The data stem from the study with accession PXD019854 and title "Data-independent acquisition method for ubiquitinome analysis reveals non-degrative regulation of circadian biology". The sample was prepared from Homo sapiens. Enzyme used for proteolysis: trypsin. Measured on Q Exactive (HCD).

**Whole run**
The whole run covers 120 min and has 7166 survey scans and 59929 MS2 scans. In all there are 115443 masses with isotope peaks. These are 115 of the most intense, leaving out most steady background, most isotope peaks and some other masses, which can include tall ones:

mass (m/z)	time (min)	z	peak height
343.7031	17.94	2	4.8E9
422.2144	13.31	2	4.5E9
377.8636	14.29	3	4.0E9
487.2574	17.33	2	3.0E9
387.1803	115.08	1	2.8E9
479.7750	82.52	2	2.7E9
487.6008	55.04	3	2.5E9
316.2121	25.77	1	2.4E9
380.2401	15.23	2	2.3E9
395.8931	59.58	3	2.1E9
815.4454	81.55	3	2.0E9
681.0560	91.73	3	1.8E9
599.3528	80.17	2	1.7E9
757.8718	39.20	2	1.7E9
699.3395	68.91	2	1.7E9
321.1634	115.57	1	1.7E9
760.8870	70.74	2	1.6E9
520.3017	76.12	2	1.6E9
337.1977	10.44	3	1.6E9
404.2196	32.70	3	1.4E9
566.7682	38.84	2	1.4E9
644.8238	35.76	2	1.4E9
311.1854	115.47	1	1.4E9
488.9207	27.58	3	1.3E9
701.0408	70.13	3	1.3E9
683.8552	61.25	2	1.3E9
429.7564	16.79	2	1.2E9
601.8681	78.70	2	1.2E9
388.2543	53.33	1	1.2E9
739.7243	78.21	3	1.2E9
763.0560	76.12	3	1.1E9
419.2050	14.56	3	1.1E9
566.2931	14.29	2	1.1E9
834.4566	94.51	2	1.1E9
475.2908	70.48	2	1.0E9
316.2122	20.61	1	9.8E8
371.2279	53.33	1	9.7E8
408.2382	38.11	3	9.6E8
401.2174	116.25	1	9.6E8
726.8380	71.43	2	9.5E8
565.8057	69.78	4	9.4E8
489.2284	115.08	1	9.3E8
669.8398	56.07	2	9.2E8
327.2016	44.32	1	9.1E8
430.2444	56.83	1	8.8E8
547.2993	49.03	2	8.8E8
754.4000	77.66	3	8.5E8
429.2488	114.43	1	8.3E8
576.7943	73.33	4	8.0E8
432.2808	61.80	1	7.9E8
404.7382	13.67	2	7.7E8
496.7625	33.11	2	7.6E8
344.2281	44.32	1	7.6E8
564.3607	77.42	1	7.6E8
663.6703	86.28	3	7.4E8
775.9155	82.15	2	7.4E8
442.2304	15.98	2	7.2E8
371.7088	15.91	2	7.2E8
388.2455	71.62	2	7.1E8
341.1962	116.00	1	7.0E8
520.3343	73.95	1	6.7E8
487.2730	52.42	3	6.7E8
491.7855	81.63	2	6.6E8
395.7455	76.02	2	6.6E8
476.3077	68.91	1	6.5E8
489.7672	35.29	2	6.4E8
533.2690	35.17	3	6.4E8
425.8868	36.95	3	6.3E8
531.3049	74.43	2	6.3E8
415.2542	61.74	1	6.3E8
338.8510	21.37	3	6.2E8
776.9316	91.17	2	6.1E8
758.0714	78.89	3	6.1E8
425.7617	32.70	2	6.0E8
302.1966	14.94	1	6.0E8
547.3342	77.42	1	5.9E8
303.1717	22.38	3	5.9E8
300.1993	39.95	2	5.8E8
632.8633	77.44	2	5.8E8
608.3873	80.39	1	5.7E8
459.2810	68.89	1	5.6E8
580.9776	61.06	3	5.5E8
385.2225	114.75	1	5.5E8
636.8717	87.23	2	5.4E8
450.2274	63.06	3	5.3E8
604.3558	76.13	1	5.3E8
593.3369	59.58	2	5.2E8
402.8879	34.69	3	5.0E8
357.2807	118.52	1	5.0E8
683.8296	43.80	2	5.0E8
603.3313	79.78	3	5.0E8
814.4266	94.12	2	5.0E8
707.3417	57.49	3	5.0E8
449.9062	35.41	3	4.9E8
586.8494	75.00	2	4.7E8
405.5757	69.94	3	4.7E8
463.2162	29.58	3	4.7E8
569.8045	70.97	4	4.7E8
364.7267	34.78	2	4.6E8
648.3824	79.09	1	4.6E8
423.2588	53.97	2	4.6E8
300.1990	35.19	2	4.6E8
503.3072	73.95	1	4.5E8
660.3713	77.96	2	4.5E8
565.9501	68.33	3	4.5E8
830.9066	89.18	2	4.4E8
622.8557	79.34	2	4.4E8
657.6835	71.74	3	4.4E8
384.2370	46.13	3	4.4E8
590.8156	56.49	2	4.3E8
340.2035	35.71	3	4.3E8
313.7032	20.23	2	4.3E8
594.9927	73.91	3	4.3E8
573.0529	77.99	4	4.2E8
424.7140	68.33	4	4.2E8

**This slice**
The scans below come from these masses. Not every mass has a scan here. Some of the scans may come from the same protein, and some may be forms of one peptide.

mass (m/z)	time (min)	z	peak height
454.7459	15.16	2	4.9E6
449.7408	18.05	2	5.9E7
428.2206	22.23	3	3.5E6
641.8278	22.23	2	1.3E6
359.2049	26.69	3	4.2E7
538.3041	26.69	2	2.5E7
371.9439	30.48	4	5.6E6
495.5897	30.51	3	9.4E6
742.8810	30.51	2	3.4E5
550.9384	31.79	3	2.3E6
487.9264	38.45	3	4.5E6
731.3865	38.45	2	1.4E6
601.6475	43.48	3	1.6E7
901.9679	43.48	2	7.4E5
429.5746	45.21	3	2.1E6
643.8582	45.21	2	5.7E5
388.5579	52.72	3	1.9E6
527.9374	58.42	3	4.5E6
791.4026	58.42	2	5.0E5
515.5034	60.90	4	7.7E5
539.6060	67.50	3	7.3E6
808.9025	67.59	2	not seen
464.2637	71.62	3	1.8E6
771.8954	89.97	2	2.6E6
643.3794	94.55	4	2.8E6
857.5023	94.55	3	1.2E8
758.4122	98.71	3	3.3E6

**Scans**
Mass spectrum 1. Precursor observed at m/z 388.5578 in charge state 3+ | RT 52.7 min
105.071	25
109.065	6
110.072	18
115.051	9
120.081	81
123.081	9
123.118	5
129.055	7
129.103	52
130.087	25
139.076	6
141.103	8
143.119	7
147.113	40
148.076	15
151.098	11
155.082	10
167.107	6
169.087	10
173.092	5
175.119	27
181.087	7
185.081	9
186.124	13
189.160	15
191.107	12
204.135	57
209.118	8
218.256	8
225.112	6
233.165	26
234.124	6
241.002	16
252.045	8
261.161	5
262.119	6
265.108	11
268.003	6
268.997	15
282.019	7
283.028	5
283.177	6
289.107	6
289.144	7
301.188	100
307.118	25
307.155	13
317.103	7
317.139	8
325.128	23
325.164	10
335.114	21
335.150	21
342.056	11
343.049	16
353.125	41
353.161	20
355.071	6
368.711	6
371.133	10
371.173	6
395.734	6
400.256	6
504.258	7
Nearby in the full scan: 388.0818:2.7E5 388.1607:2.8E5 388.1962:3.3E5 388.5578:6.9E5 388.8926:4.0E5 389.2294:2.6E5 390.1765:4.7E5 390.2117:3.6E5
Proposed sequence: FLK(gg)NFVPGK
Probability correct: 99%
Source protein: Ferredoxin-fold anticodon-binding domain-containing protein 1 (FDXACB1, Q9BRP7)
Assignments: 301.188 (y3); 120.081 (F immonium); 204.135 (y2); 129.103 (y1-H2O); 147.113 (y1); 233.165 (a2); 130.087 (y1-NH3); 186.124 (y2-H2O); 151.098 (y3 2+); 504.258 (int(K(gg)NF)); 400.256 (y4); 283.177 (y3-H2O); 261.161 (b2)

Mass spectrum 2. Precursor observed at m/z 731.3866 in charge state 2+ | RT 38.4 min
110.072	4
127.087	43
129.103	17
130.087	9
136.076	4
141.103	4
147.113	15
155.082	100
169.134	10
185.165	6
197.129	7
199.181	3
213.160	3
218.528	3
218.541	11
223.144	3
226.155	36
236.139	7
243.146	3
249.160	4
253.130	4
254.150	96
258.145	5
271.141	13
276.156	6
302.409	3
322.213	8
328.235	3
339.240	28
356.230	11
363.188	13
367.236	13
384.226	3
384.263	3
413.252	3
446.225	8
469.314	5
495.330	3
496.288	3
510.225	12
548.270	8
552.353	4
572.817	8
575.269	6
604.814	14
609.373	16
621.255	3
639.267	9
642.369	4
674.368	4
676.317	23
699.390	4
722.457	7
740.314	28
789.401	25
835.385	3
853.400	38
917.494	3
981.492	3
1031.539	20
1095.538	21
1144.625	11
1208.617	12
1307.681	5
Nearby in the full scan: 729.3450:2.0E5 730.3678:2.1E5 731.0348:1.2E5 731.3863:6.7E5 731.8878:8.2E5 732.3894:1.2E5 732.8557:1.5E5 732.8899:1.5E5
Proposed sequence: GPVIK(gg)ITEM(ox)SEK
Probability correct: 99%
Source protein: Keratin, type II cytoskeletal 80 (KRT80, Q6KB66) (or a close relative), a common contaminant
Assignments: 155.082 (b2); 254.150 (b3); 127.087 (a2); 853.400 (y7); 226.155 (a3); 339.240 (a4); 740.314 (y6); 789.401 (y7-CH4SO); 676.317 (y6-CH4SO); 1095.538 (y8); 1031.539 (y8-CH4SO); 129.103 (y1-H2O); 609.373 (b5); 147.113 (y1); 604.814 (y9 2+); 367.236 (b4); 363.188 (y3); 1208.617 (y9); 510.225 (y4); 356.230 (int(IK(gg))); 1144.625 (y9-CH4SO); 169.134 (int(PV-CO)); 130.087 (y1-NH3); 639.267 (y5); 446.225 (y4-CH4SO); 548.270 (y8 2+); 572.817 (y9-CH4SO 2+); 722.457 (b6); 236.139 (b3-H2O); 197.129 (int(PV)); 185.165 (int(VI-CO)); 276.156 (y2); 575.269 (y5-CH4SO); 469.314 (int(IK(gg)I)); 258.145 (y2-H2O); 1307.681 (y10); 552.353 (int(PVIK(gg))); 699.390 (precursor-CH4SO 2+); 621.255 (y5-H2O); 328.235 (int(IK(gg)-CO)); 835.385 (y7-H2O); 213.160 (int(VI))

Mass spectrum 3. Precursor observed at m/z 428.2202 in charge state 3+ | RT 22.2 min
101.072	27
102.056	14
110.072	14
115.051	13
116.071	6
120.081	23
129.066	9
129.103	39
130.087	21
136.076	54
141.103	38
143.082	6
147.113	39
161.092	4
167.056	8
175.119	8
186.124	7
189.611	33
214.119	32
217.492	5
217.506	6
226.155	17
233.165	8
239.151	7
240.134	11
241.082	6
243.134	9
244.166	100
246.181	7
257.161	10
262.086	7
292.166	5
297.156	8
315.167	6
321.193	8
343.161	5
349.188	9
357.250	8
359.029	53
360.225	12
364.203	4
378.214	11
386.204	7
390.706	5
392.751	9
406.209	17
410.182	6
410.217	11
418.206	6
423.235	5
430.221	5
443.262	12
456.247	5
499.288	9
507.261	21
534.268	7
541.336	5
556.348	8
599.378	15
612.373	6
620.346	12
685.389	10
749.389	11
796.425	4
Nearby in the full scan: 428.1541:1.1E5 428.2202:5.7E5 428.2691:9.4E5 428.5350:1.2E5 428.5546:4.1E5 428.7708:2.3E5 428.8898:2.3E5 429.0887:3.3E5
Proposed sequence: K(gg)YQELM(ox)NVK
Probability correct: 99%
Source protein: Keratin, type II cytoskeletal 80 (KRT80, Q6KB66) (or a close relative), a common contaminant
Assignments: 136.076 (Y immonium); 129.103 (y1-H2O); 147.113 (y1); 101.072 (Q immonium); 507.261 (y4); 130.087 (y1-NH3); 406.209 (b2); 102.056 (E immonium); 360.225 (y3); 443.262 (y4-CH4SO); 620.346 (y5); 378.214 (a2); 749.389 (y6); 685.389 (y6-CH4SO); 556.348 (y5-CH4SO); 534.268 (b3); 246.181 (y2); 430.221 (y7-H2O 2+)

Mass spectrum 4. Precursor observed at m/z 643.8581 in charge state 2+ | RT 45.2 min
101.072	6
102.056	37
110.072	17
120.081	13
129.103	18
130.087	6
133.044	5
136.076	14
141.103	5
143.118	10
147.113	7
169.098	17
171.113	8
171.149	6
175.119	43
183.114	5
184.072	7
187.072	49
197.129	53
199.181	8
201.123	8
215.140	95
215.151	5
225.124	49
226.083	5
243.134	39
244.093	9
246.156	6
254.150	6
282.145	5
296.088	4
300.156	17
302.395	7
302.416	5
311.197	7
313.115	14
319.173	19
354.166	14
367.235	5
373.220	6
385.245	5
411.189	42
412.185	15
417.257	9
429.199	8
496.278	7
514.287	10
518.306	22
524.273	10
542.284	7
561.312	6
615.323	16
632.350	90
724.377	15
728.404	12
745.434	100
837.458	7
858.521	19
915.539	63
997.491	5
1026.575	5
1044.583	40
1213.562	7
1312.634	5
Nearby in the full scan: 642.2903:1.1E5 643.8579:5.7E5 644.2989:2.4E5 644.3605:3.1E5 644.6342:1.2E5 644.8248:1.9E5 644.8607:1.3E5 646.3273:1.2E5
Proposed sequence: ELEGLINTK(gg)R
Probability correct: 99%
Source protein: DNA mismatch repair protein Msh3 (MSH3, P20585)
Assignments: 745.434 (y5); 215.140 (a2); 632.350 (y4); 915.539 (y7); 225.124 (b2-H2O); 187.072 (int(EG)); 175.119 (y1); 411.189 (b4-H2O); 1044.583 (y8); 243.134 (b2); 102.056 (a1); 518.306 (y3); 858.521 (y6); 300.156 (int(LEG)); 615.323 (y4-NH3); 354.166 (b3-H2O); 728.404 (y5-NH3); 143.118 (int(GL-CO)); 524.273 (b5-H2O); 514.287 (a5); 417.257 (y2); 171.113 (int(GL)); 429.199 (b4); 542.284 (b5); 373.220 (y5 2+); 282.145 (int(LEG-H2O)); 1026.575 (y8-H2O)

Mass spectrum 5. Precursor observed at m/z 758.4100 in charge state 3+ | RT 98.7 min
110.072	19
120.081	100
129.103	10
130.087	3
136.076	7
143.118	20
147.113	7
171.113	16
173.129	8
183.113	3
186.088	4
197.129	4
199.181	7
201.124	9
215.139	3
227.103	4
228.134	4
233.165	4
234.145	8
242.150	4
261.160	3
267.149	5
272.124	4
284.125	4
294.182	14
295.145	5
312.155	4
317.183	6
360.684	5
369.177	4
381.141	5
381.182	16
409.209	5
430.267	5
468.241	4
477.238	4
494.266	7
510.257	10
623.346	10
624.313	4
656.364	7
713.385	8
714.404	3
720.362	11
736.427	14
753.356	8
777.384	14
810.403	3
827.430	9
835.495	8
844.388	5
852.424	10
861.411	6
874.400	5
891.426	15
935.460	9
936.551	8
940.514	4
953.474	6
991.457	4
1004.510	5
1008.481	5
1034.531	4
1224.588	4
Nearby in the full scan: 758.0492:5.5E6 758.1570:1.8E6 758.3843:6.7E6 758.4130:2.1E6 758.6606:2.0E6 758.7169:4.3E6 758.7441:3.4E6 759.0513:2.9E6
Proposed sequence: SSAQHLEVTVGDLTVIITDFK
Probability correct: 99%
Source protein: YY1-associated factor 2 (YAF2, Q8IY57)
Assignments: 120.081 (F immonium); 110.072 (H immonium); 294.182 (y2); 736.427 (y6); 129.103 (y1-H2O); 852.424 (b8); 623.346 (y5); 510.257 (y4); 201.124 (int(VT)); 935.460 (b9-H2O); 835.495 (y7); 173.129 (int(VT-CO)); 753.356 (b7); 936.551 (y8); 147.113 (y1); 953.474 (b9); 409.209 (y3); 272.124 (int(VGD)); 477.238 (b9 2+); 197.129 (int(LT-H2O)); 1224.588 (b12); 624.313 (b6); 1034.531 (b10-H2O); 130.087 (y1-NH3); 183.113 (int(VT-H2O)); 215.139 (int(LT))
Apparently also in the isolation window: AVANETGAFFFLINGPEIM(ox)SK/3 at m/z 758.05, with 171.113 (b2); 234.145 (y2); 242.150 (b3); 381.182 (y3); 494.266 (y4); 720.362 (y6); 777.384 (y7); 861.411 (b9); 891.426 (y8); 1004.510 (y9); 1008.481 (b10)

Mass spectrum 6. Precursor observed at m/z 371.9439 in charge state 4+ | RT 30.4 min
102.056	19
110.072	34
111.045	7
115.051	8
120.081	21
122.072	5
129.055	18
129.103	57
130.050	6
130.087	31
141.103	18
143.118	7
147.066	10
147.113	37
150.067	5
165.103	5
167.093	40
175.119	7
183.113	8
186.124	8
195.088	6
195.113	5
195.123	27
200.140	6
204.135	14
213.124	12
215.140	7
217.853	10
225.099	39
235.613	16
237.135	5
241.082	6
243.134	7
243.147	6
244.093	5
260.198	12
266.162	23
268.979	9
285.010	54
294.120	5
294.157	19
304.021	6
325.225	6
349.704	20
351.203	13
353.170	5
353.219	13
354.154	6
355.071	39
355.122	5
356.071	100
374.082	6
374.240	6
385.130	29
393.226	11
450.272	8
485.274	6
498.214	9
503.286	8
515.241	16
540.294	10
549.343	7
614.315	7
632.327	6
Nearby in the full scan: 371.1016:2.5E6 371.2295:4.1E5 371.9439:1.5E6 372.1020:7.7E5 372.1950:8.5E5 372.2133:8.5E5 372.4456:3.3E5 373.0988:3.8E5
Proposed sequence: SHC(cam)LK(gg)LEENIK
Probability correct: 99%
Source protein: Keratin, type II cytoskeletal 80 (KRT80, Q6KB66) (or a close relative), a common contaminant
Assignments: 129.103 (y1-H2O); 225.099 (b2); 147.113 (y1); 110.072 (H immonium); 130.087 (y1-NH3); 385.130 (b3); 102.056 (E immonium); 260.198 (y2); 498.214 (b4); 503.286 (y4); 614.315 (y5-H2O); 485.274 (y4-H2O); 374.240 (y3); 632.327 (y5)

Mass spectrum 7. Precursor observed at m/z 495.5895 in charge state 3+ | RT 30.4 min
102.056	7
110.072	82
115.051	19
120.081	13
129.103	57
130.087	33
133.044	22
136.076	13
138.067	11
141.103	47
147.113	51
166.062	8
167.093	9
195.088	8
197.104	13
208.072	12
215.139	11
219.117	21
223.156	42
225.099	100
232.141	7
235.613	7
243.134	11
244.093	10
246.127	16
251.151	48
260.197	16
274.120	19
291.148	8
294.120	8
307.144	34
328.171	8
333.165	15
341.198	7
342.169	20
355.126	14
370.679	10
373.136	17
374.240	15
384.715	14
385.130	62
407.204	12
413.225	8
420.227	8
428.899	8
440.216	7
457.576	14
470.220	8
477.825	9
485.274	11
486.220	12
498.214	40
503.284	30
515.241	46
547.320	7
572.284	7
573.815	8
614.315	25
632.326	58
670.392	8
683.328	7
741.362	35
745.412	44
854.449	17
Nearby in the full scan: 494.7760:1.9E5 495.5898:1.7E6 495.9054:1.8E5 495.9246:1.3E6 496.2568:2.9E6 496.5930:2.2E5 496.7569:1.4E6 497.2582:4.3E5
Same neutral mass as scan 6, in a different charge state and at about the same time. Recurring here: that scan's b2, b3, b4, y1, y2, y3, y4 and y5.
Proposed sequence: SHC(cam)LK(gg)LEENIK
Probability correct: 99%
Source protein: Keratin, type II cytoskeletal 80 (KRT80, Q6KB66) (or a close relative), a common contaminant
Assignments: 225.099 (b2); 110.072 (H immonium); 385.130 (b3); 632.326 (y5); 129.103 (y1-H2O); 147.113 (y1); 745.412 (y6); 498.214 (b4); 130.087 (y1-NH3); 503.284 (y4); 614.315 (y5-H2O); 133.044 (C(cam) immonium); 274.120 (int(C(cam)L)); 373.136 (int(EEN)); 260.197 (y2); 246.127 (int(C(cam)L-CO)); 374.240 (y3); 355.126 (int(EEN-H2O)); 197.104 (a2); 486.220 (int(LEEN)); 243.134 (int(LE)); 215.139 (int(LE-CO)); 485.274 (y4-H2O); 244.093 (int(EN)); 370.679 (b5 2+); 470.220 (a4); 102.056 (E immonium)
Apparently also in the isolation window: HLGYTLC(cam)K/2 at m/z 496.26, with 251.151 (b2); 307.144 (y2); 420.227 (y3); 572.284 (b5); 741.362 (y6); 854.449 (y7)

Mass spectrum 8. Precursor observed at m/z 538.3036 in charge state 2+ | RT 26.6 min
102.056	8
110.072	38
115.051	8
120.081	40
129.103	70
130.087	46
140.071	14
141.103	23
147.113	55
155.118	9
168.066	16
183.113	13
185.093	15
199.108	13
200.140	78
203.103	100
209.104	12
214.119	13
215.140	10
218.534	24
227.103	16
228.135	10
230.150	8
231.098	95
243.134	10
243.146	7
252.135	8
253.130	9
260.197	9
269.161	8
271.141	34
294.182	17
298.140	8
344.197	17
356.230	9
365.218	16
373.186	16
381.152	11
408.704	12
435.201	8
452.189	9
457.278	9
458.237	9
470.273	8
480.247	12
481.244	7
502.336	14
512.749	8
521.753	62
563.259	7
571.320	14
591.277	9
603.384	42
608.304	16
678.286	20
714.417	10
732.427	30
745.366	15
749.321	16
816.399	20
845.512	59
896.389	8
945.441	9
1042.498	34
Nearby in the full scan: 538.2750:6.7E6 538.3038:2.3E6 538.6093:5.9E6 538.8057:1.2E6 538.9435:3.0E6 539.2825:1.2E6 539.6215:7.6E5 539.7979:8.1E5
Proposed sequence: TELETK(gg)LK
Probability correct: 98%
Source protein: Keratin, type II cytoskeletal 80 (KRT80, Q6KB66) (or a close relative), a common contaminant
Assignments: 203.103 (a2); 231.098 (b2); 129.103 (y1-H2O); 845.512 (y6); 147.113 (y1); 130.087 (y1-NH3); 603.384 (y4); 732.427 (y5); 502.336 (y3); 714.417 (y5-H2O); 457.278 (int(TK(gg)L)); 260.197 (y2); 102.056 (E immonium)

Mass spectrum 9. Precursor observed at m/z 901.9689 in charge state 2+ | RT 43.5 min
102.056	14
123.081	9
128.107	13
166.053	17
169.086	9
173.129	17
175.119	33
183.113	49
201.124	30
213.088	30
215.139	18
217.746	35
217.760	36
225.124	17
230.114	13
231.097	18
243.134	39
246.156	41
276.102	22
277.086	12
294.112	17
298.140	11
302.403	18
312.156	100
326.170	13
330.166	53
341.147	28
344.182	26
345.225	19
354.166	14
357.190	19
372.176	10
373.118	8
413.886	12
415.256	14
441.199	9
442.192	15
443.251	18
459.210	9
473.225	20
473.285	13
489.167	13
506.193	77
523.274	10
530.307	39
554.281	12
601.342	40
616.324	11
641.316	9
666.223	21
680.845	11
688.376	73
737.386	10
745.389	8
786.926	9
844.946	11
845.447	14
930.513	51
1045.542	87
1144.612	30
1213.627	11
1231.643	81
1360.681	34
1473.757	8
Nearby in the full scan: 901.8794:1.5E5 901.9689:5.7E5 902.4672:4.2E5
Proposed sequence: VTELESVDK(gg)SAGQVAR
Probability correct: 99%
Source protein: TNF receptor-associated factor 3 (TRAF3, Q13114)
Assignments: 312.156 (b3-H2O); 1045.542 (y9); 1231.643 (y11); 688.376 (y7); 330.166 (b3); 930.513 (y8); 183.113 (b2-H2O); 246.156 (y2); 601.342 (y6); 243.134 (int(EL)); 530.307 (y5); 1360.681 (y12); 175.119 (y1); 201.124 (b2); 1144.612 (y10); 213.088 (int(TE-H2O)); 344.182 (int(TEL)); 473.225 (int(TELE)); 345.225 (y3); 443.251 (b4); 215.139 (int(EL-CO)); 231.097 (int(TE)); 173.129 (a2); 225.124 (int(EL-H2O)); 354.166 (int(ELE-H2O)); 415.256 (a4); 102.056 (E immonium); 473.285 (y4); 326.170 (int(TEL-H2O)); 554.281 (b5-H2O); 680.845 (y12 2+); 616.324 (y11 2+); 1213.627 (y11-H2O); 737.386 (y13 2+); 523.274 (y9 2+); 372.176 (int(ELE)); 641.316 (b6-H2O); 459.210 (int(ELES)); 1473.757 (y13)

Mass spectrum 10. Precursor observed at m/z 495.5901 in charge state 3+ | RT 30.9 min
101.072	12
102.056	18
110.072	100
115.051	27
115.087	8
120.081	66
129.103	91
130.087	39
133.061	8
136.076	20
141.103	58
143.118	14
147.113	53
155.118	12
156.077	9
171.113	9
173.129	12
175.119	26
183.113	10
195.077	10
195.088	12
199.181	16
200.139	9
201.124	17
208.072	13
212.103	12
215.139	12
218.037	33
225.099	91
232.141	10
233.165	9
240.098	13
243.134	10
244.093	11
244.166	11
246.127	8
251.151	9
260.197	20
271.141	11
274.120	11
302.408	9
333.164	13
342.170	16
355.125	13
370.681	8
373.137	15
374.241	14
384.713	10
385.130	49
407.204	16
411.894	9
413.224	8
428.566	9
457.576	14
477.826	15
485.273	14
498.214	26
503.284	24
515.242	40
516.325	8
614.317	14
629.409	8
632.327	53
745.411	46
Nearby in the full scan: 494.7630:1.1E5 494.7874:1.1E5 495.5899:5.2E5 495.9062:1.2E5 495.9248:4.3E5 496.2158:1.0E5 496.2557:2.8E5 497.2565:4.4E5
Same precursor as scan 7. Shared peaks include scan 7's b4, b5 2+, y1, y2, y3, y4, y5 and y6.
Proposed sequence: SHC(cam)LK(gg)LEENIK
Probability correct: 99%
Source protein: Keratin, type II cytoskeletal 80 (KRT80, Q6KB66) (or a close relative), a common contaminant
Assignments: 110.072 (H immonium); 225.099 (b2); 129.103 (y1-H2O); 147.113 (y1); 632.327 (y5); 385.130 (b3); 745.411 (y6); 130.087 (y1-NH3); 498.214 (b4); 503.284 (y4); 260.197 (y2); 102.056 (E immonium); 373.137 (int(EEN)); 374.241 (y3); 485.273 (y4-H2O); 614.317 (y5-H2O); 355.125 (int(EEN-H2O)); 370.681 (b5 2+)

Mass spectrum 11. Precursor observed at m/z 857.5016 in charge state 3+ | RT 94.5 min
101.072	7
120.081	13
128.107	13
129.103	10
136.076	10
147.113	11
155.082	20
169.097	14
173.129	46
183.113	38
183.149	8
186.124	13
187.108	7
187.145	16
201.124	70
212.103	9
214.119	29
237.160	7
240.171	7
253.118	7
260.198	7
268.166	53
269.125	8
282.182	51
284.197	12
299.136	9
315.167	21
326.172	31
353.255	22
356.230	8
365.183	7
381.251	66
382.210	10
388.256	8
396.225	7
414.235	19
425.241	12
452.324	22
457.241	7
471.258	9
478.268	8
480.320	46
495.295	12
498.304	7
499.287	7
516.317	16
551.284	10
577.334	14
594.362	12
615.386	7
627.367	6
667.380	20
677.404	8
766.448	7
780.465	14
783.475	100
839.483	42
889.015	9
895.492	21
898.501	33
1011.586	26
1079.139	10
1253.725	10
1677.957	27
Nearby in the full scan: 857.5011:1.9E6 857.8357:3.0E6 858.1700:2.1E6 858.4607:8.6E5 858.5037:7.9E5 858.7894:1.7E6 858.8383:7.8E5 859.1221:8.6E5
Proposed sequence: VTVNPGLLVPLDVK(gg)LDPAVQQLK
Probability correct: 99%
Source protein: Keratin, type II cytoskeletal 80 (KRT80, Q6KB66) (or a close relative), a common contaminant
Assignments: 783.475 (y7); 201.124 (b2); 381.251 (int(PGLL)); 268.166 (int(PGL)); 282.182 (b3-H2O); 173.129 (a2); 480.320 (int(PGLLV)); 839.483 (y14 2+); 183.113 (b2-H2O); 898.501 (y8); 326.172 (int(PLD)); 214.119 (int(VN)); 1677.957 (y14); 1011.586 (y9); 315.167 (int(TVN)); 155.082 (int(PG)); 667.380 (int(PLDVK(gg))); 414.235 (b4); 516.317 (y4); 780.465 (b14 2+); 169.097 (int(PA)); 186.124 (int(VN-CO)); 425.241 (int(VPLD)); 284.197 (int(GLL)); 147.113 (y1); 551.284 (b6-NH3); 129.103 (y1-H2O); 382.210 (int(NPGL)); 1253.725 (y10); 1079.139 (y19 2+); 212.103 (int(NP)); 889.015 (y15 2+); 471.258 (int(K(gg)LD)); 388.256 (y3); 269.125 (int(NPG)); 356.230 (int(K(gg)L)); 499.287 (y4-NH3); 396.225 (b4-H2O); 260.198 (y2); 101.072 (Q immonium); 498.304 (y4-H2O); 615.386 (y5); 457.241 (int(DVK(gg))); 766.448 (y7-NH3); 627.367 (y10 2+)

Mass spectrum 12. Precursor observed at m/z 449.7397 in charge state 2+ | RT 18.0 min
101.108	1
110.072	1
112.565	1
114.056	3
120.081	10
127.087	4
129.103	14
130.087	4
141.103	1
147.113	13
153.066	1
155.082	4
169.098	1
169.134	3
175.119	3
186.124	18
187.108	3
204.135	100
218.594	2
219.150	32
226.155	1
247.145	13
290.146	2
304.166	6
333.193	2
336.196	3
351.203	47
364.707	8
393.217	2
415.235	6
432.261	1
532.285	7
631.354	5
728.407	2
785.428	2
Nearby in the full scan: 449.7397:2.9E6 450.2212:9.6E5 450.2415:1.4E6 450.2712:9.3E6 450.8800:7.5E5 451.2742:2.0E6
Proposed sequence: (ac)-AGPVK(gg)DR
Probability correct: 90%
Source protein: Ribonuclease P protein subunit p21 (RPP21, Q9H633)
Assignments: 364.707 (y5 2+); 532.285 (y3); 631.354 (y4); 175.119 (y1); 114.056 (b1); 393.217 (y6 2+); 290.146 (y2); 785.428 (y6); 728.407 (y5); 153.066 (b2-H2O)

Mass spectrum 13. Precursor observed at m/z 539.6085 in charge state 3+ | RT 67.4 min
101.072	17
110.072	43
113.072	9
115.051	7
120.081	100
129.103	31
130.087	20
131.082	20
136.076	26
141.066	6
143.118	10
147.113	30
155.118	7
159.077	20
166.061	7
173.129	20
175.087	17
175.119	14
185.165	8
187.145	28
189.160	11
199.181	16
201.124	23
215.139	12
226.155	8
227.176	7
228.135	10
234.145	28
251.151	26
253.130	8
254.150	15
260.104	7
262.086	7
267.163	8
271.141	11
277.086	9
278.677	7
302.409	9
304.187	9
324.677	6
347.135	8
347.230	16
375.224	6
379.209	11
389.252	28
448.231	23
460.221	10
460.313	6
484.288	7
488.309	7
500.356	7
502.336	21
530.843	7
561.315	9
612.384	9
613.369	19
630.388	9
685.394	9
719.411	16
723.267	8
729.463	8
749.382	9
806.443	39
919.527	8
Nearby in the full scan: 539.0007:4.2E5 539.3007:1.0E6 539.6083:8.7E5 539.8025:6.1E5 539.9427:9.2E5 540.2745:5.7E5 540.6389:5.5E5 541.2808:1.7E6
Proposed sequence: TDM(ox)EFTFVQLK(gg)K
Probability correct: 90%
Source protein: Keratin, type II cytoskeletal 80 (KRT80, Q6KB66) (or a close relative), a common contaminant
Assignments: 120.081 (F immonium); 129.103 (y1-H2O); 147.113 (y1); 389.252 (y2); 502.336 (y3); 130.087 (y1-NH3); 613.369 (y4-NH3); 101.072 (Q immonium); 749.382 (y11-H2O 2+); 612.384 (y4-H2O); 630.388 (y4); 729.463 (y5); 723.267 (b6-H2O); 484.288 (int(QLK(gg)))

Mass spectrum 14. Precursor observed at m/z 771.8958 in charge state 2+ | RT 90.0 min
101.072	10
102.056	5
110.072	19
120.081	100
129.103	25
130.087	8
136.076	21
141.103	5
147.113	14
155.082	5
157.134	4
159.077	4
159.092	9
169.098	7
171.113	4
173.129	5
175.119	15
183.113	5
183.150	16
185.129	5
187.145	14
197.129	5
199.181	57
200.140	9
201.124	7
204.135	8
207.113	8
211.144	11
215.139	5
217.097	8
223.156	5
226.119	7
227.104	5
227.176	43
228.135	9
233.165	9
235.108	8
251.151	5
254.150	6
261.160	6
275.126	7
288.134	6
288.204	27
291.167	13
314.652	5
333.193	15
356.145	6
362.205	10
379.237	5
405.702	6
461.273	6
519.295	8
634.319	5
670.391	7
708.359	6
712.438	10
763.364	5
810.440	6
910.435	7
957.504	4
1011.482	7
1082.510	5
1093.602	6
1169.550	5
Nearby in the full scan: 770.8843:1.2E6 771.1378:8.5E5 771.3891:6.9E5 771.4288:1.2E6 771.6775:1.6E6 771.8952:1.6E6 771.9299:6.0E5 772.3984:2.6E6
Proposed sequence: LLFSATFEDSVWK
Probability correct: 99%
Source protein: ATP-dependent RNA helicase DDX19A (DDX19A, Q9NUU7) (or a close relative)
Assignments: 120.081 (F immonium); 199.181 (a2); 227.176 (b2); 129.103 (y1-H2O); 333.193 (y2); 147.113 (y1); 159.092 (W immonium); 233.165 (int(LF-CO)); 519.295 (y4); 217.097 (int(FS-H2O)); 235.108 (int(FS)); 207.113 (int(FS-CO)); 130.087 (y1-NH3); 910.435 (y7); 1011.482 (y8); 461.273 (b4); 261.160 (int(LF)); 1169.550 (y10); 102.056 (E immonium); 763.364 (y6); 634.319 (y5); 1082.510 (y9); 159.077 (int(SA))

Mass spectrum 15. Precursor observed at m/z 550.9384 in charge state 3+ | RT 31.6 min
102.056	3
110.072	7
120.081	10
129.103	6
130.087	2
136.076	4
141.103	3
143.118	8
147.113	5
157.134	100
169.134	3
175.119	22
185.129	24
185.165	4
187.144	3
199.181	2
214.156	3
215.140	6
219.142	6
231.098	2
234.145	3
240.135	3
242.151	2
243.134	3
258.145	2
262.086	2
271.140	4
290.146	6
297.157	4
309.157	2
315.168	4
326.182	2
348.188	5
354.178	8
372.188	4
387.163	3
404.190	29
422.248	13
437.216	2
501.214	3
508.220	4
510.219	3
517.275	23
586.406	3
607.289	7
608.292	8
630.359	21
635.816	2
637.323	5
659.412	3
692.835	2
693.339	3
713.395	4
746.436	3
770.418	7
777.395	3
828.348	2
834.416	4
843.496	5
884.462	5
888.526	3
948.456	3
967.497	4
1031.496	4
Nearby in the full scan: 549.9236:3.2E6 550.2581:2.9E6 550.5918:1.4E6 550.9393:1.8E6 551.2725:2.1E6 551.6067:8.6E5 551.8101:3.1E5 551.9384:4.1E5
Proposed sequence: AIEK(gg)M(ox)NGM(ox)LLNDR
Probability correct: 99%
Source protein: Polyadenylate-binding protein 1 (PABPC1, P11940) (or a close relative)
Assignments: 157.134 (a2); 404.190 (y3); 185.129 (b2); 517.275 (y4); 175.119 (y1); 630.359 (y5); 354.178 (int(EK(gg)-H2O)); 770.418 (y7-CH4SO); 215.140 (int(IE-CO)); 290.146 (y2); 884.462 (y8-CH4SO); 372.188 (int(EK(gg))); 713.395 (y6-CH4SO); 834.416 (y7); 1031.496 (y9-CH4SO); 102.056 (E immonium); 948.456 (y8); 243.134 (int(IE)); 777.395 (y6); 387.163 (y3-NH3); 262.086 (int(M(ox)N))

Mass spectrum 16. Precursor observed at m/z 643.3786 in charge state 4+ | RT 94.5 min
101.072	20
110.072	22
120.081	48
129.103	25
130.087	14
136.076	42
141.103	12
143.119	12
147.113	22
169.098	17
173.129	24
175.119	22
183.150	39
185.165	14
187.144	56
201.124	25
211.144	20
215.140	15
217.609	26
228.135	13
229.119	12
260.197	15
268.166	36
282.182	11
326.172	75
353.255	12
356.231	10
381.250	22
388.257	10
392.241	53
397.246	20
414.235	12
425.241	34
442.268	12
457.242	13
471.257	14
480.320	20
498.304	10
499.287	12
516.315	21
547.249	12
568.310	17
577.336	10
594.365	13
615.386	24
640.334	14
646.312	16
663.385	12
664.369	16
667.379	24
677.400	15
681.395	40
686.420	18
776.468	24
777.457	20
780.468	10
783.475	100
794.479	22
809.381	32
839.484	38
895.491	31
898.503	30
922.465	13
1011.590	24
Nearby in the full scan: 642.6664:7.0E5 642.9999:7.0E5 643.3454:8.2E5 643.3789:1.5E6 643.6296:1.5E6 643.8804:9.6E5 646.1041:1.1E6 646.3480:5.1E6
The same neutral mass as scan 11, at another charge and at about the same time. Recurring here: that scan's y2, y3, y4, y5, y7, y8, y9 and y14 2+.
Proposed sequence: VTVNPGLLVPLDVK(gg)LDPAVQQLK
Probability correct: 99%
Source protein: Keratin, type II cytoskeletal 80 (KRT80, Q6KB66) (or a close relative), a common contaminant
Assignments: 783.475 (y7); 326.172 (int(PLD)); 392.241 (y7 2+); 681.395 (b7); 183.150 (int(PL-CO)); 839.484 (y14 2+); 268.166 (int(PGL)); 425.241 (int(VPLD)); 898.503 (y8); 201.124 (b2); 129.103 (y1-H2O); 173.129 (a2); 776.468 (b8-H2O); 1011.590 (y9); 667.379 (int(PLDVK(gg))); 615.386 (y5); 794.479 (b8); 381.250 (int(PGLL)); 147.113 (y1); 516.315 (y4); 101.072 (Q immonium); 480.320 (int(PGLLV)); 777.457 (b8-NH3); 211.144 (int(PL)); 686.420 (y6); 169.098 (int(PA)); 568.310 (b6); 664.369 (b7-NH3); 260.197 (y2); 130.087 (y1-NH3); 471.257 (int(K(gg)LD)); 228.135 (int(VQ)); 457.242 (int(DVK(gg))); 499.287 (y4-NH3); 414.235 (b4); 141.103 (int(PA-CO)); 663.385 (b7-H2O); 229.119 (int(LD)); 282.182 (b3-H2O); 780.468 (b14 2+); 388.257 (y3); 498.304 (y4-H2O); 356.231 (int(K(gg)L))

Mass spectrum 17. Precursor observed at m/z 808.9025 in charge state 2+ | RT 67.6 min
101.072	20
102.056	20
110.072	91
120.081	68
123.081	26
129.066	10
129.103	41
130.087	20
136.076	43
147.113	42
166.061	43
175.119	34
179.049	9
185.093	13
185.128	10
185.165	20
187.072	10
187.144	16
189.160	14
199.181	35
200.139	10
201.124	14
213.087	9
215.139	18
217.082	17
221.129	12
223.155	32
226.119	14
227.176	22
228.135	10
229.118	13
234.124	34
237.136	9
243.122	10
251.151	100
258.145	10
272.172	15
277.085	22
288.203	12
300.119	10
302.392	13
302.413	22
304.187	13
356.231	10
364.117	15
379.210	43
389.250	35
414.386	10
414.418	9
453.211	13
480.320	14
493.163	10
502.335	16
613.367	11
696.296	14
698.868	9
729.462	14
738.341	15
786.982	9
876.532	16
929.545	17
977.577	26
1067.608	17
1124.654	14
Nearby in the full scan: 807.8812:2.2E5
The same neutral mass as scan 13, at another charge and at about the same time. Shared peaks include scan 13's y1, y2, y3 and y5.
Proposed sequence: TDM(ox)EFTFVQLK(gg)K
Probability correct: 99%
Source protein: Keratin, type II cytoskeletal 80 (KRT80, Q6KB66) (or a close relative), a common contaminant
Assignments: 120.081 (F immonium); 147.113 (y1); 129.103 (y1-H2O); 389.250 (y2); 977.577 (y7); 101.072 (Q immonium); 102.056 (E immonium); 130.087 (y1-NH3); 217.082 (b2); 502.335 (y3); 876.532 (y6); 364.117 (b3); 1124.654 (y8); 729.462 (y5); 613.367 (y4-NH3); 493.163 (b4); 300.119 (b3-CH4SO)

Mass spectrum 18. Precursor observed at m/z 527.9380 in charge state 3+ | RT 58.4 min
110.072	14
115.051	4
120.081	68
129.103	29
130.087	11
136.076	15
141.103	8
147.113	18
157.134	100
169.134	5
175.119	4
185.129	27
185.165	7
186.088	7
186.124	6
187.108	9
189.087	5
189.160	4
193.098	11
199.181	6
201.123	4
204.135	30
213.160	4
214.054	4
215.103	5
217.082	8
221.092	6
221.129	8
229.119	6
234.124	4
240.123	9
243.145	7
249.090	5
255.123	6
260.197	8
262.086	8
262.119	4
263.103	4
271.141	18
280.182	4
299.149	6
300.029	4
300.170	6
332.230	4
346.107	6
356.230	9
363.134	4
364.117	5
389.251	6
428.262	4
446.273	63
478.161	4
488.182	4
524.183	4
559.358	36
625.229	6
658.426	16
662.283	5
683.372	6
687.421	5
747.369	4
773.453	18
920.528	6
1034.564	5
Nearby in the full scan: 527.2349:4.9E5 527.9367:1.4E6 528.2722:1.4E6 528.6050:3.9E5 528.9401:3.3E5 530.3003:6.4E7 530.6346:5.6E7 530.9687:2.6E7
Proposed sequence: ALDTM(ox)NFDVIK(gg)GK
Probability correct: 99%
Source protein: Polyadenylate-binding protein 1 (PABPC1, P11940) (or a close relative)
Assignments: 157.134 (a2); 120.081 (F immonium); 446.273 (y3); 559.358 (y4); 204.135 (y2); 129.103 (y1-H2O); 185.129 (b2); 147.113 (y1); 773.453 (y6); 658.426 (y5); 130.087 (y1-NH3); 187.108 (y2-NH3); 356.230 (int(IK(gg))); 217.082 (int(DT)); 262.086 (int(M(ox)N)); 185.165 (int(VI-CO)); 300.170 (int(K(gg)G)); 346.107 (int(DTM(ox)-H2O)); 186.124 (y2-H2O); 920.528 (y7); 229.119 (int(LD)); 662.283 (b6); 215.103 (int(DV)); 249.090 (int(TM(ox))); 1034.564 (y8); 364.117 (int(DTM(ox))); 189.087 (int(DT-CO)); 201.123 (int(LD-CO)); 478.161 (int(DTM(ox)N)); 363.134 (int(TM(ox)N)); 747.369 (y12-NH3 2+); 524.183 (int(M(ox)NFD)); 263.103 (int(FD)); 262.119 (int(NF)); 234.124 (int(NF-CO)); 280.182 (y4 2+); 428.262 (y3-H2O); 213.160 (int(VI))

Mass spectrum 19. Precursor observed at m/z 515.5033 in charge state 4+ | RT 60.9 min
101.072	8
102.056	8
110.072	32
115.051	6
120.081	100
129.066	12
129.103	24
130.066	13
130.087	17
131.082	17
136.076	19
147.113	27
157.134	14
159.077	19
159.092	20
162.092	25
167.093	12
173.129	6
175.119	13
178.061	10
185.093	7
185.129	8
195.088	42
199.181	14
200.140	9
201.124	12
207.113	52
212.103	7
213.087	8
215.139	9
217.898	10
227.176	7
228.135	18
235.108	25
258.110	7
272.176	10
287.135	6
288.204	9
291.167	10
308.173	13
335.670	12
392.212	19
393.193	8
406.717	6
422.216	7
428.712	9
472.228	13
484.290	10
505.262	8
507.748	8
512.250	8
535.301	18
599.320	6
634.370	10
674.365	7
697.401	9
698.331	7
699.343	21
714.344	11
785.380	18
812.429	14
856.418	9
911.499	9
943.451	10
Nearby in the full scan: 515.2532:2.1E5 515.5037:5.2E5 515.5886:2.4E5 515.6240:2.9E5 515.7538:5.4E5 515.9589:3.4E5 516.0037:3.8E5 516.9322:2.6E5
Proposed sequence: FSPDGK(gg)WLASAADDHTVK
Probability correct: 99%
Source protein: Katanin p80 WD40 repeat-containing subunit B1 (KATNB1, Q9BVA0)
Assignments: 120.081 (F immonium); 207.113 (a2); 110.072 (H immonium); 147.113 (y1); 235.108 (b2); 129.103 (y1-H2O); 159.092 (W immonium); 785.380 (y7); 130.087 (y1-NH3); 472.228 (y9 2+); 714.344 (y6); 943.451 (y9); 484.290 (y4); 856.418 (y8); 428.712 (y8 2+); 393.193 (y7 2+); 507.748 (y10 2+); 512.250 (int(PDGK(gg))); 698.331 (int(PDGK(gg)W)); 258.110 (int(AAD)); 599.320 (y5)

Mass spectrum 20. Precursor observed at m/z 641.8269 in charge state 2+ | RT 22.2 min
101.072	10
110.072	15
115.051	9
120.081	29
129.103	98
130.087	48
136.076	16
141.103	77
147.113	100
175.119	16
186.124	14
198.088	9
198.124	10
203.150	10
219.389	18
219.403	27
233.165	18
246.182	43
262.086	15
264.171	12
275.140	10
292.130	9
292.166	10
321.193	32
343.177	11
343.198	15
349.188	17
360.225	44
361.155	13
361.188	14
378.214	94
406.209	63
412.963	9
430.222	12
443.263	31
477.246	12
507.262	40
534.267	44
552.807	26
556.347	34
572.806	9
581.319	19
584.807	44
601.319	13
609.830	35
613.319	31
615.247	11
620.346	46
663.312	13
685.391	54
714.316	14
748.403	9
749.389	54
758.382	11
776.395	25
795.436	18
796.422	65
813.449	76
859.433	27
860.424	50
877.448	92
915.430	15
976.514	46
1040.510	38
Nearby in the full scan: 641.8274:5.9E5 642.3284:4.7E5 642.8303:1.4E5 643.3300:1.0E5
Same neutral mass as scan 3, in a different charge state and at about the same time. The peaks in common include that scan's b2, b3, y1, y2, y3, y4, y5 and y6.
Proposed sequence: K(gg)YQELM(ox)NVK
Probability correct: 99%
Source protein: Keratin, type II cytoskeletal 80 (KRT80, Q6KB66) (or a close relative), a common contaminant
Assignments: 147.113 (y1); 129.103 (y1-H2O); 378.214 (a2); 877.448 (y7); 813.449 (y7-CH4SO); 406.209 (b2); 749.389 (y6); 685.391 (y6-CH4SO); 860.424 (y7-NH3); 130.087 (y1-NH3); 620.346 (y5); 976.514 (y8-CH4SO); 360.225 (y3); 534.267 (b3); 246.182 (y2); 507.262 (y4); 1040.510 (y8); 609.830 (precursor-CH4SO 2+); 556.347 (y5-CH4SO); 443.263 (y4-CH4SO); 859.433 (y7-H2O); 776.395 (b5); 136.076 (Y immonium); 343.198 (y3-NH3); 262.086 (int(M(ox)N)); 361.155 (int(M(ox)NV)); 663.312 (b4); 430.222 (y7-H2O 2+); 758.382 (b5-H2O); 101.072 (Q immonium); 292.130 (int(YQ)); 748.403 (a5)

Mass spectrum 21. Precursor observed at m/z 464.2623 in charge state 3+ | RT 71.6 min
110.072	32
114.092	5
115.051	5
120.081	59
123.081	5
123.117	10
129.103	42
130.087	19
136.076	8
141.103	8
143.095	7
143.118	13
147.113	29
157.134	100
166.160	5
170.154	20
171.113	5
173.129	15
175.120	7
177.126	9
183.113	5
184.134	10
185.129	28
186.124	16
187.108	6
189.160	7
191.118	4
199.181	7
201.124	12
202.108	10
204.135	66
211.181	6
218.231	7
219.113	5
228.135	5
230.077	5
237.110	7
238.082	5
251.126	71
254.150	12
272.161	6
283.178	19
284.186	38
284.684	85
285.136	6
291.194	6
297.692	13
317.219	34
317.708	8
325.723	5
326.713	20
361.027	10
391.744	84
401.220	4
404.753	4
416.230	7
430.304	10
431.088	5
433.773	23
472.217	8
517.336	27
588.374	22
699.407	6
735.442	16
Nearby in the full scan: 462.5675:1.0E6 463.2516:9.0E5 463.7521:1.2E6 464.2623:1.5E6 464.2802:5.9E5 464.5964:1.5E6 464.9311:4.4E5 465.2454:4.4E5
Proposed sequence: ALNDK(gg)FASLIGK
Probability correct: 99%
Source protein: Keratin, type II cytoskeletal 80 (KRT80, Q6KB66) (or a close relative), a common contaminant
Assignments: 157.134 (a2); 204.135 (y2); 120.081 (F immonium); 129.103 (y1-H2O); 317.219 (y3); 147.113 (y1); 185.129 (b2); 517.336 (y5); 588.374 (y6); 130.087 (y1-NH3); 735.442 (y7); 186.124 (y2-H2O); 254.150 (int(ASL-H2O)); 430.304 (y4); 472.217 (int(NDK(gg))); 272.161 (int(ASL)); 187.108 (y2-NH3)

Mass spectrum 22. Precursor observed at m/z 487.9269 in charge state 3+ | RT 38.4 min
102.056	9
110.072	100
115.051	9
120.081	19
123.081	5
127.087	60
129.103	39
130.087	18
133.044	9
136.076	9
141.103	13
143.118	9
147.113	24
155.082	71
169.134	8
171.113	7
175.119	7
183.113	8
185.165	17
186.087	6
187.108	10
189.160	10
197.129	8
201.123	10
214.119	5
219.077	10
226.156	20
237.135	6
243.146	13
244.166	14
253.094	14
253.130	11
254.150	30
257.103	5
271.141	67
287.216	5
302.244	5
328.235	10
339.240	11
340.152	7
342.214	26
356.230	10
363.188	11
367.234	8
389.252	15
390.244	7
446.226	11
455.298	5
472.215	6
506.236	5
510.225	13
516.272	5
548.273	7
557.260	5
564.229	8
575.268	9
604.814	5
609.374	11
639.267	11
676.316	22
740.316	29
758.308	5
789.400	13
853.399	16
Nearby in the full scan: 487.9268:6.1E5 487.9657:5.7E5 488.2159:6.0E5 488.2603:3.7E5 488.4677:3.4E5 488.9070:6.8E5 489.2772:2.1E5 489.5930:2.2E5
Same neutral mass as scan 2, in a different charge state and at about the same time. The peaks in common include that scan's y1, y3, y4, y5, y6, y7, y8 2+ and y9 2+.
Proposed sequence: GPVIK(gg)ITEM(ox)SEK
Probability correct: 99%
Source protein: Keratin, type II cytoskeletal 80 (KRT80, Q6KB66) (or a close relative), a common contaminant
Assignments: 155.082 (b2); 127.087 (a2); 129.103 (y1-H2O); 254.150 (b3); 740.316 (y6); 147.113 (y1); 676.316 (y6-CH4SO); 226.156 (a3); 130.087 (y1-NH3); 853.399 (y7); 789.400 (y7-CH4SO); 510.225 (y4); 339.240 (a4); 609.374 (b5); 363.188 (y3); 639.267 (y5); 446.226 (y4-CH4SO); 575.268 (y5-CH4SO); 102.056 (E immonium); 367.234 (b4); 548.273 (y8 2+); 516.272 (y8-CH4SO 2+); 604.814 (y9 2+); 455.298 (int(VIK(gg)))

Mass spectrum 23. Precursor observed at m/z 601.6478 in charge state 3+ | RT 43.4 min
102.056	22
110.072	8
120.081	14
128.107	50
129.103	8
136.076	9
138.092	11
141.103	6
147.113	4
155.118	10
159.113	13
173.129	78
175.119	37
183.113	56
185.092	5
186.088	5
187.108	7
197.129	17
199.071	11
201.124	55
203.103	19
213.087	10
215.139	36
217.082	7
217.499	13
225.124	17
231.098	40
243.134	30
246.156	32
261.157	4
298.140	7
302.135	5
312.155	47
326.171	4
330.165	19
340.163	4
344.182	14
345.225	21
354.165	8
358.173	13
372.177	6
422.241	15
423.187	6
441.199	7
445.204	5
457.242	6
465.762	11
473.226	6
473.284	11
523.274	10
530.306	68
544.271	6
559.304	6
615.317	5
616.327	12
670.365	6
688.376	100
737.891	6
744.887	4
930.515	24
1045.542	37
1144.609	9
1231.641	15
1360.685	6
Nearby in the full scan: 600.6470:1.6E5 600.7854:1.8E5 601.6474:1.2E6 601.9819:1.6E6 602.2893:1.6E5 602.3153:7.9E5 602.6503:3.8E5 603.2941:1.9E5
The same neutral mass as scan 9, at another charge and at about the same time. Recurring here: that scan's y7, y8, y9, y9 2+, y10, y11, y11 2+ and y12.
Proposed sequence: VTELESVDK(gg)SAGQVAR
Probability correct: 99%
Source protein: TNF receptor-associated factor 3 (TRAF3, Q13114)
Assignments: 688.376 (y7); 173.129 (a2); 530.306 (y5); 183.113 (b2-H2O); 201.124 (b2); 312.155 (b3-H2O); 231.098 (int(TE)); 175.119 (y1); 1045.542 (y9); 215.139 (int(EL-CO)); 246.156 (y2); 243.134 (int(EL)); 930.515 (y8); 102.056 (E immonium); 345.225 (y3); 330.165 (b3); 203.103 (int(TE-CO)); 225.124 (int(EL-H2O)); 1231.641 (y11); 344.182 (int(TEL)); 159.113 (int(SV-CO)); 358.173 (int(DK(gg))); 616.327 (y11 2+); 465.762 (y8 2+); 473.284 (y4); 199.071 (int(ES-H2O)); 523.274 (y9 2+); 213.087 (int(TE-H2O)); 1144.609 (y10); 354.165 (int(ELE-H2O)); 217.082 (int(ES)); 187.108 (int(SV)); 473.226 (int(TELE)); 372.177 (int(ELE)); 544.271 (int(SVDK(gg))); 457.242 (int(VDK(gg))); 1360.685 (y12); 670.365 (y7-H2O); 445.204 (int(DK(gg)S)); 186.088 (int(GQ)); 302.135 (int(SVD)); 326.171 (int(TEL-H2O))

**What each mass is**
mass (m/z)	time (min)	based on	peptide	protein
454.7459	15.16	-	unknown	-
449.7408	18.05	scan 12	(ac)-AGPVK(gg)DR	RPP21
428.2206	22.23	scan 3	K(gg)YQELM(ox)NVK	KRT80 (or a close relative), a contaminant
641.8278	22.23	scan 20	K(gg)YQELM(ox)NVK	KRT80 (or a close relative), a contaminant
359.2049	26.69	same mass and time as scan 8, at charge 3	TELETK(gg)LK	KRT80 (or a close relative), a contaminant
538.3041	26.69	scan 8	TELETK(gg)LK	KRT80 (or a close relative), a contaminant
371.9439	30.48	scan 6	SHC(cam)LK(gg)LEENIK	KRT80 (or a close relative), a contaminant
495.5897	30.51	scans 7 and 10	SHC(cam)LK(gg)LEENIK	KRT80 (or a close relative), a contaminant
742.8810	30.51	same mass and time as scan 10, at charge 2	SHC(cam)LK(gg)LEENIK	KRT80 (or a close relative), a contaminant
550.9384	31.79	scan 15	AIEK(gg)M(ox)NGM(ox)LLNDR	PABPC1 (or a close relative)
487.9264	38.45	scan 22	GPVIK(gg)ITEM(ox)SEK	KRT80 (or a close relative), a contaminant
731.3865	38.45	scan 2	GPVIK(gg)ITEM(ox)SEK	KRT80 (or a close relative), a contaminant
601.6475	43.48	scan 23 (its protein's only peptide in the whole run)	VTELESVDK(gg)SAGQVAR	TRAF3 (rests on one peptide)
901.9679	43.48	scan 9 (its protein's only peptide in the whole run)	VTELESVDK(gg)SAGQVAR	TRAF3 (rests on one peptide)
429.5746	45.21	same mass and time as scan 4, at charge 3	ELEGLINTK(gg)R	MSH3
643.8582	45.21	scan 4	ELEGLINTK(gg)R	MSH3
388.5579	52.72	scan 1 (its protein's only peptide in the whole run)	FLK(gg)NFVPGK	FDXACB1 (rests on one peptide)
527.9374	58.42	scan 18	ALDTM(ox)NFDVIK(gg)GK	PABPC1 (or a close relative)
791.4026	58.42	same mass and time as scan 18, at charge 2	ALDTM(ox)NFDVIK(gg)GK	PABPC1 (or a close relative)
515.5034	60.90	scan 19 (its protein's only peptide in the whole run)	FSPDGK(gg)WLASAADDHTVK	KATNB1 (rests on one peptide)
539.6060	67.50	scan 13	TDM(ox)EFTFVQLK(gg)K	KRT80 (or a close relative), a contaminant
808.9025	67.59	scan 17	TDM(ox)EFTFVQLK(gg)K	KRT80 (or a close relative), a contaminant
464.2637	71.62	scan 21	ALNDK(gg)FASLIGK	KRT80 (or a close relative), a contaminant
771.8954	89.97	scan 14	LLFSATFEDSVWK	DDX19A (or a close relative)
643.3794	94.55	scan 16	VTVNPGLLVPLDVK(gg)LDPAVQQLK	KRT80 (or a close relative), a contaminant
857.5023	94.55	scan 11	VTVNPGLLVPLDVK(gg)LDPAVQQLK	KRT80 (or a close relative), a contaminant
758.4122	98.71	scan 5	SSAQHLEVTVGDLTVIITDFK	YAF2

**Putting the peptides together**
- Scans 2, 3, 6, 7, 8, 10, 11, 13, 16, 17, 20, 21 and 22: 7 peptides of Keratin, type II cytoskeletal 80 (KRT80, Q6KB66), a common contaminant. These scans cover residues 58-80, 89-100, 179-190, 200-207, 318-328, 365-373 and 431-442 of its 452 residues.
- Scans 15 and 18: 2 peptides of Polyadenylate-binding protein 1 (PABPC1, P11940). These scans cover residues 68-80 and 154-166 of its 636 residues. Each could also come from a close relative.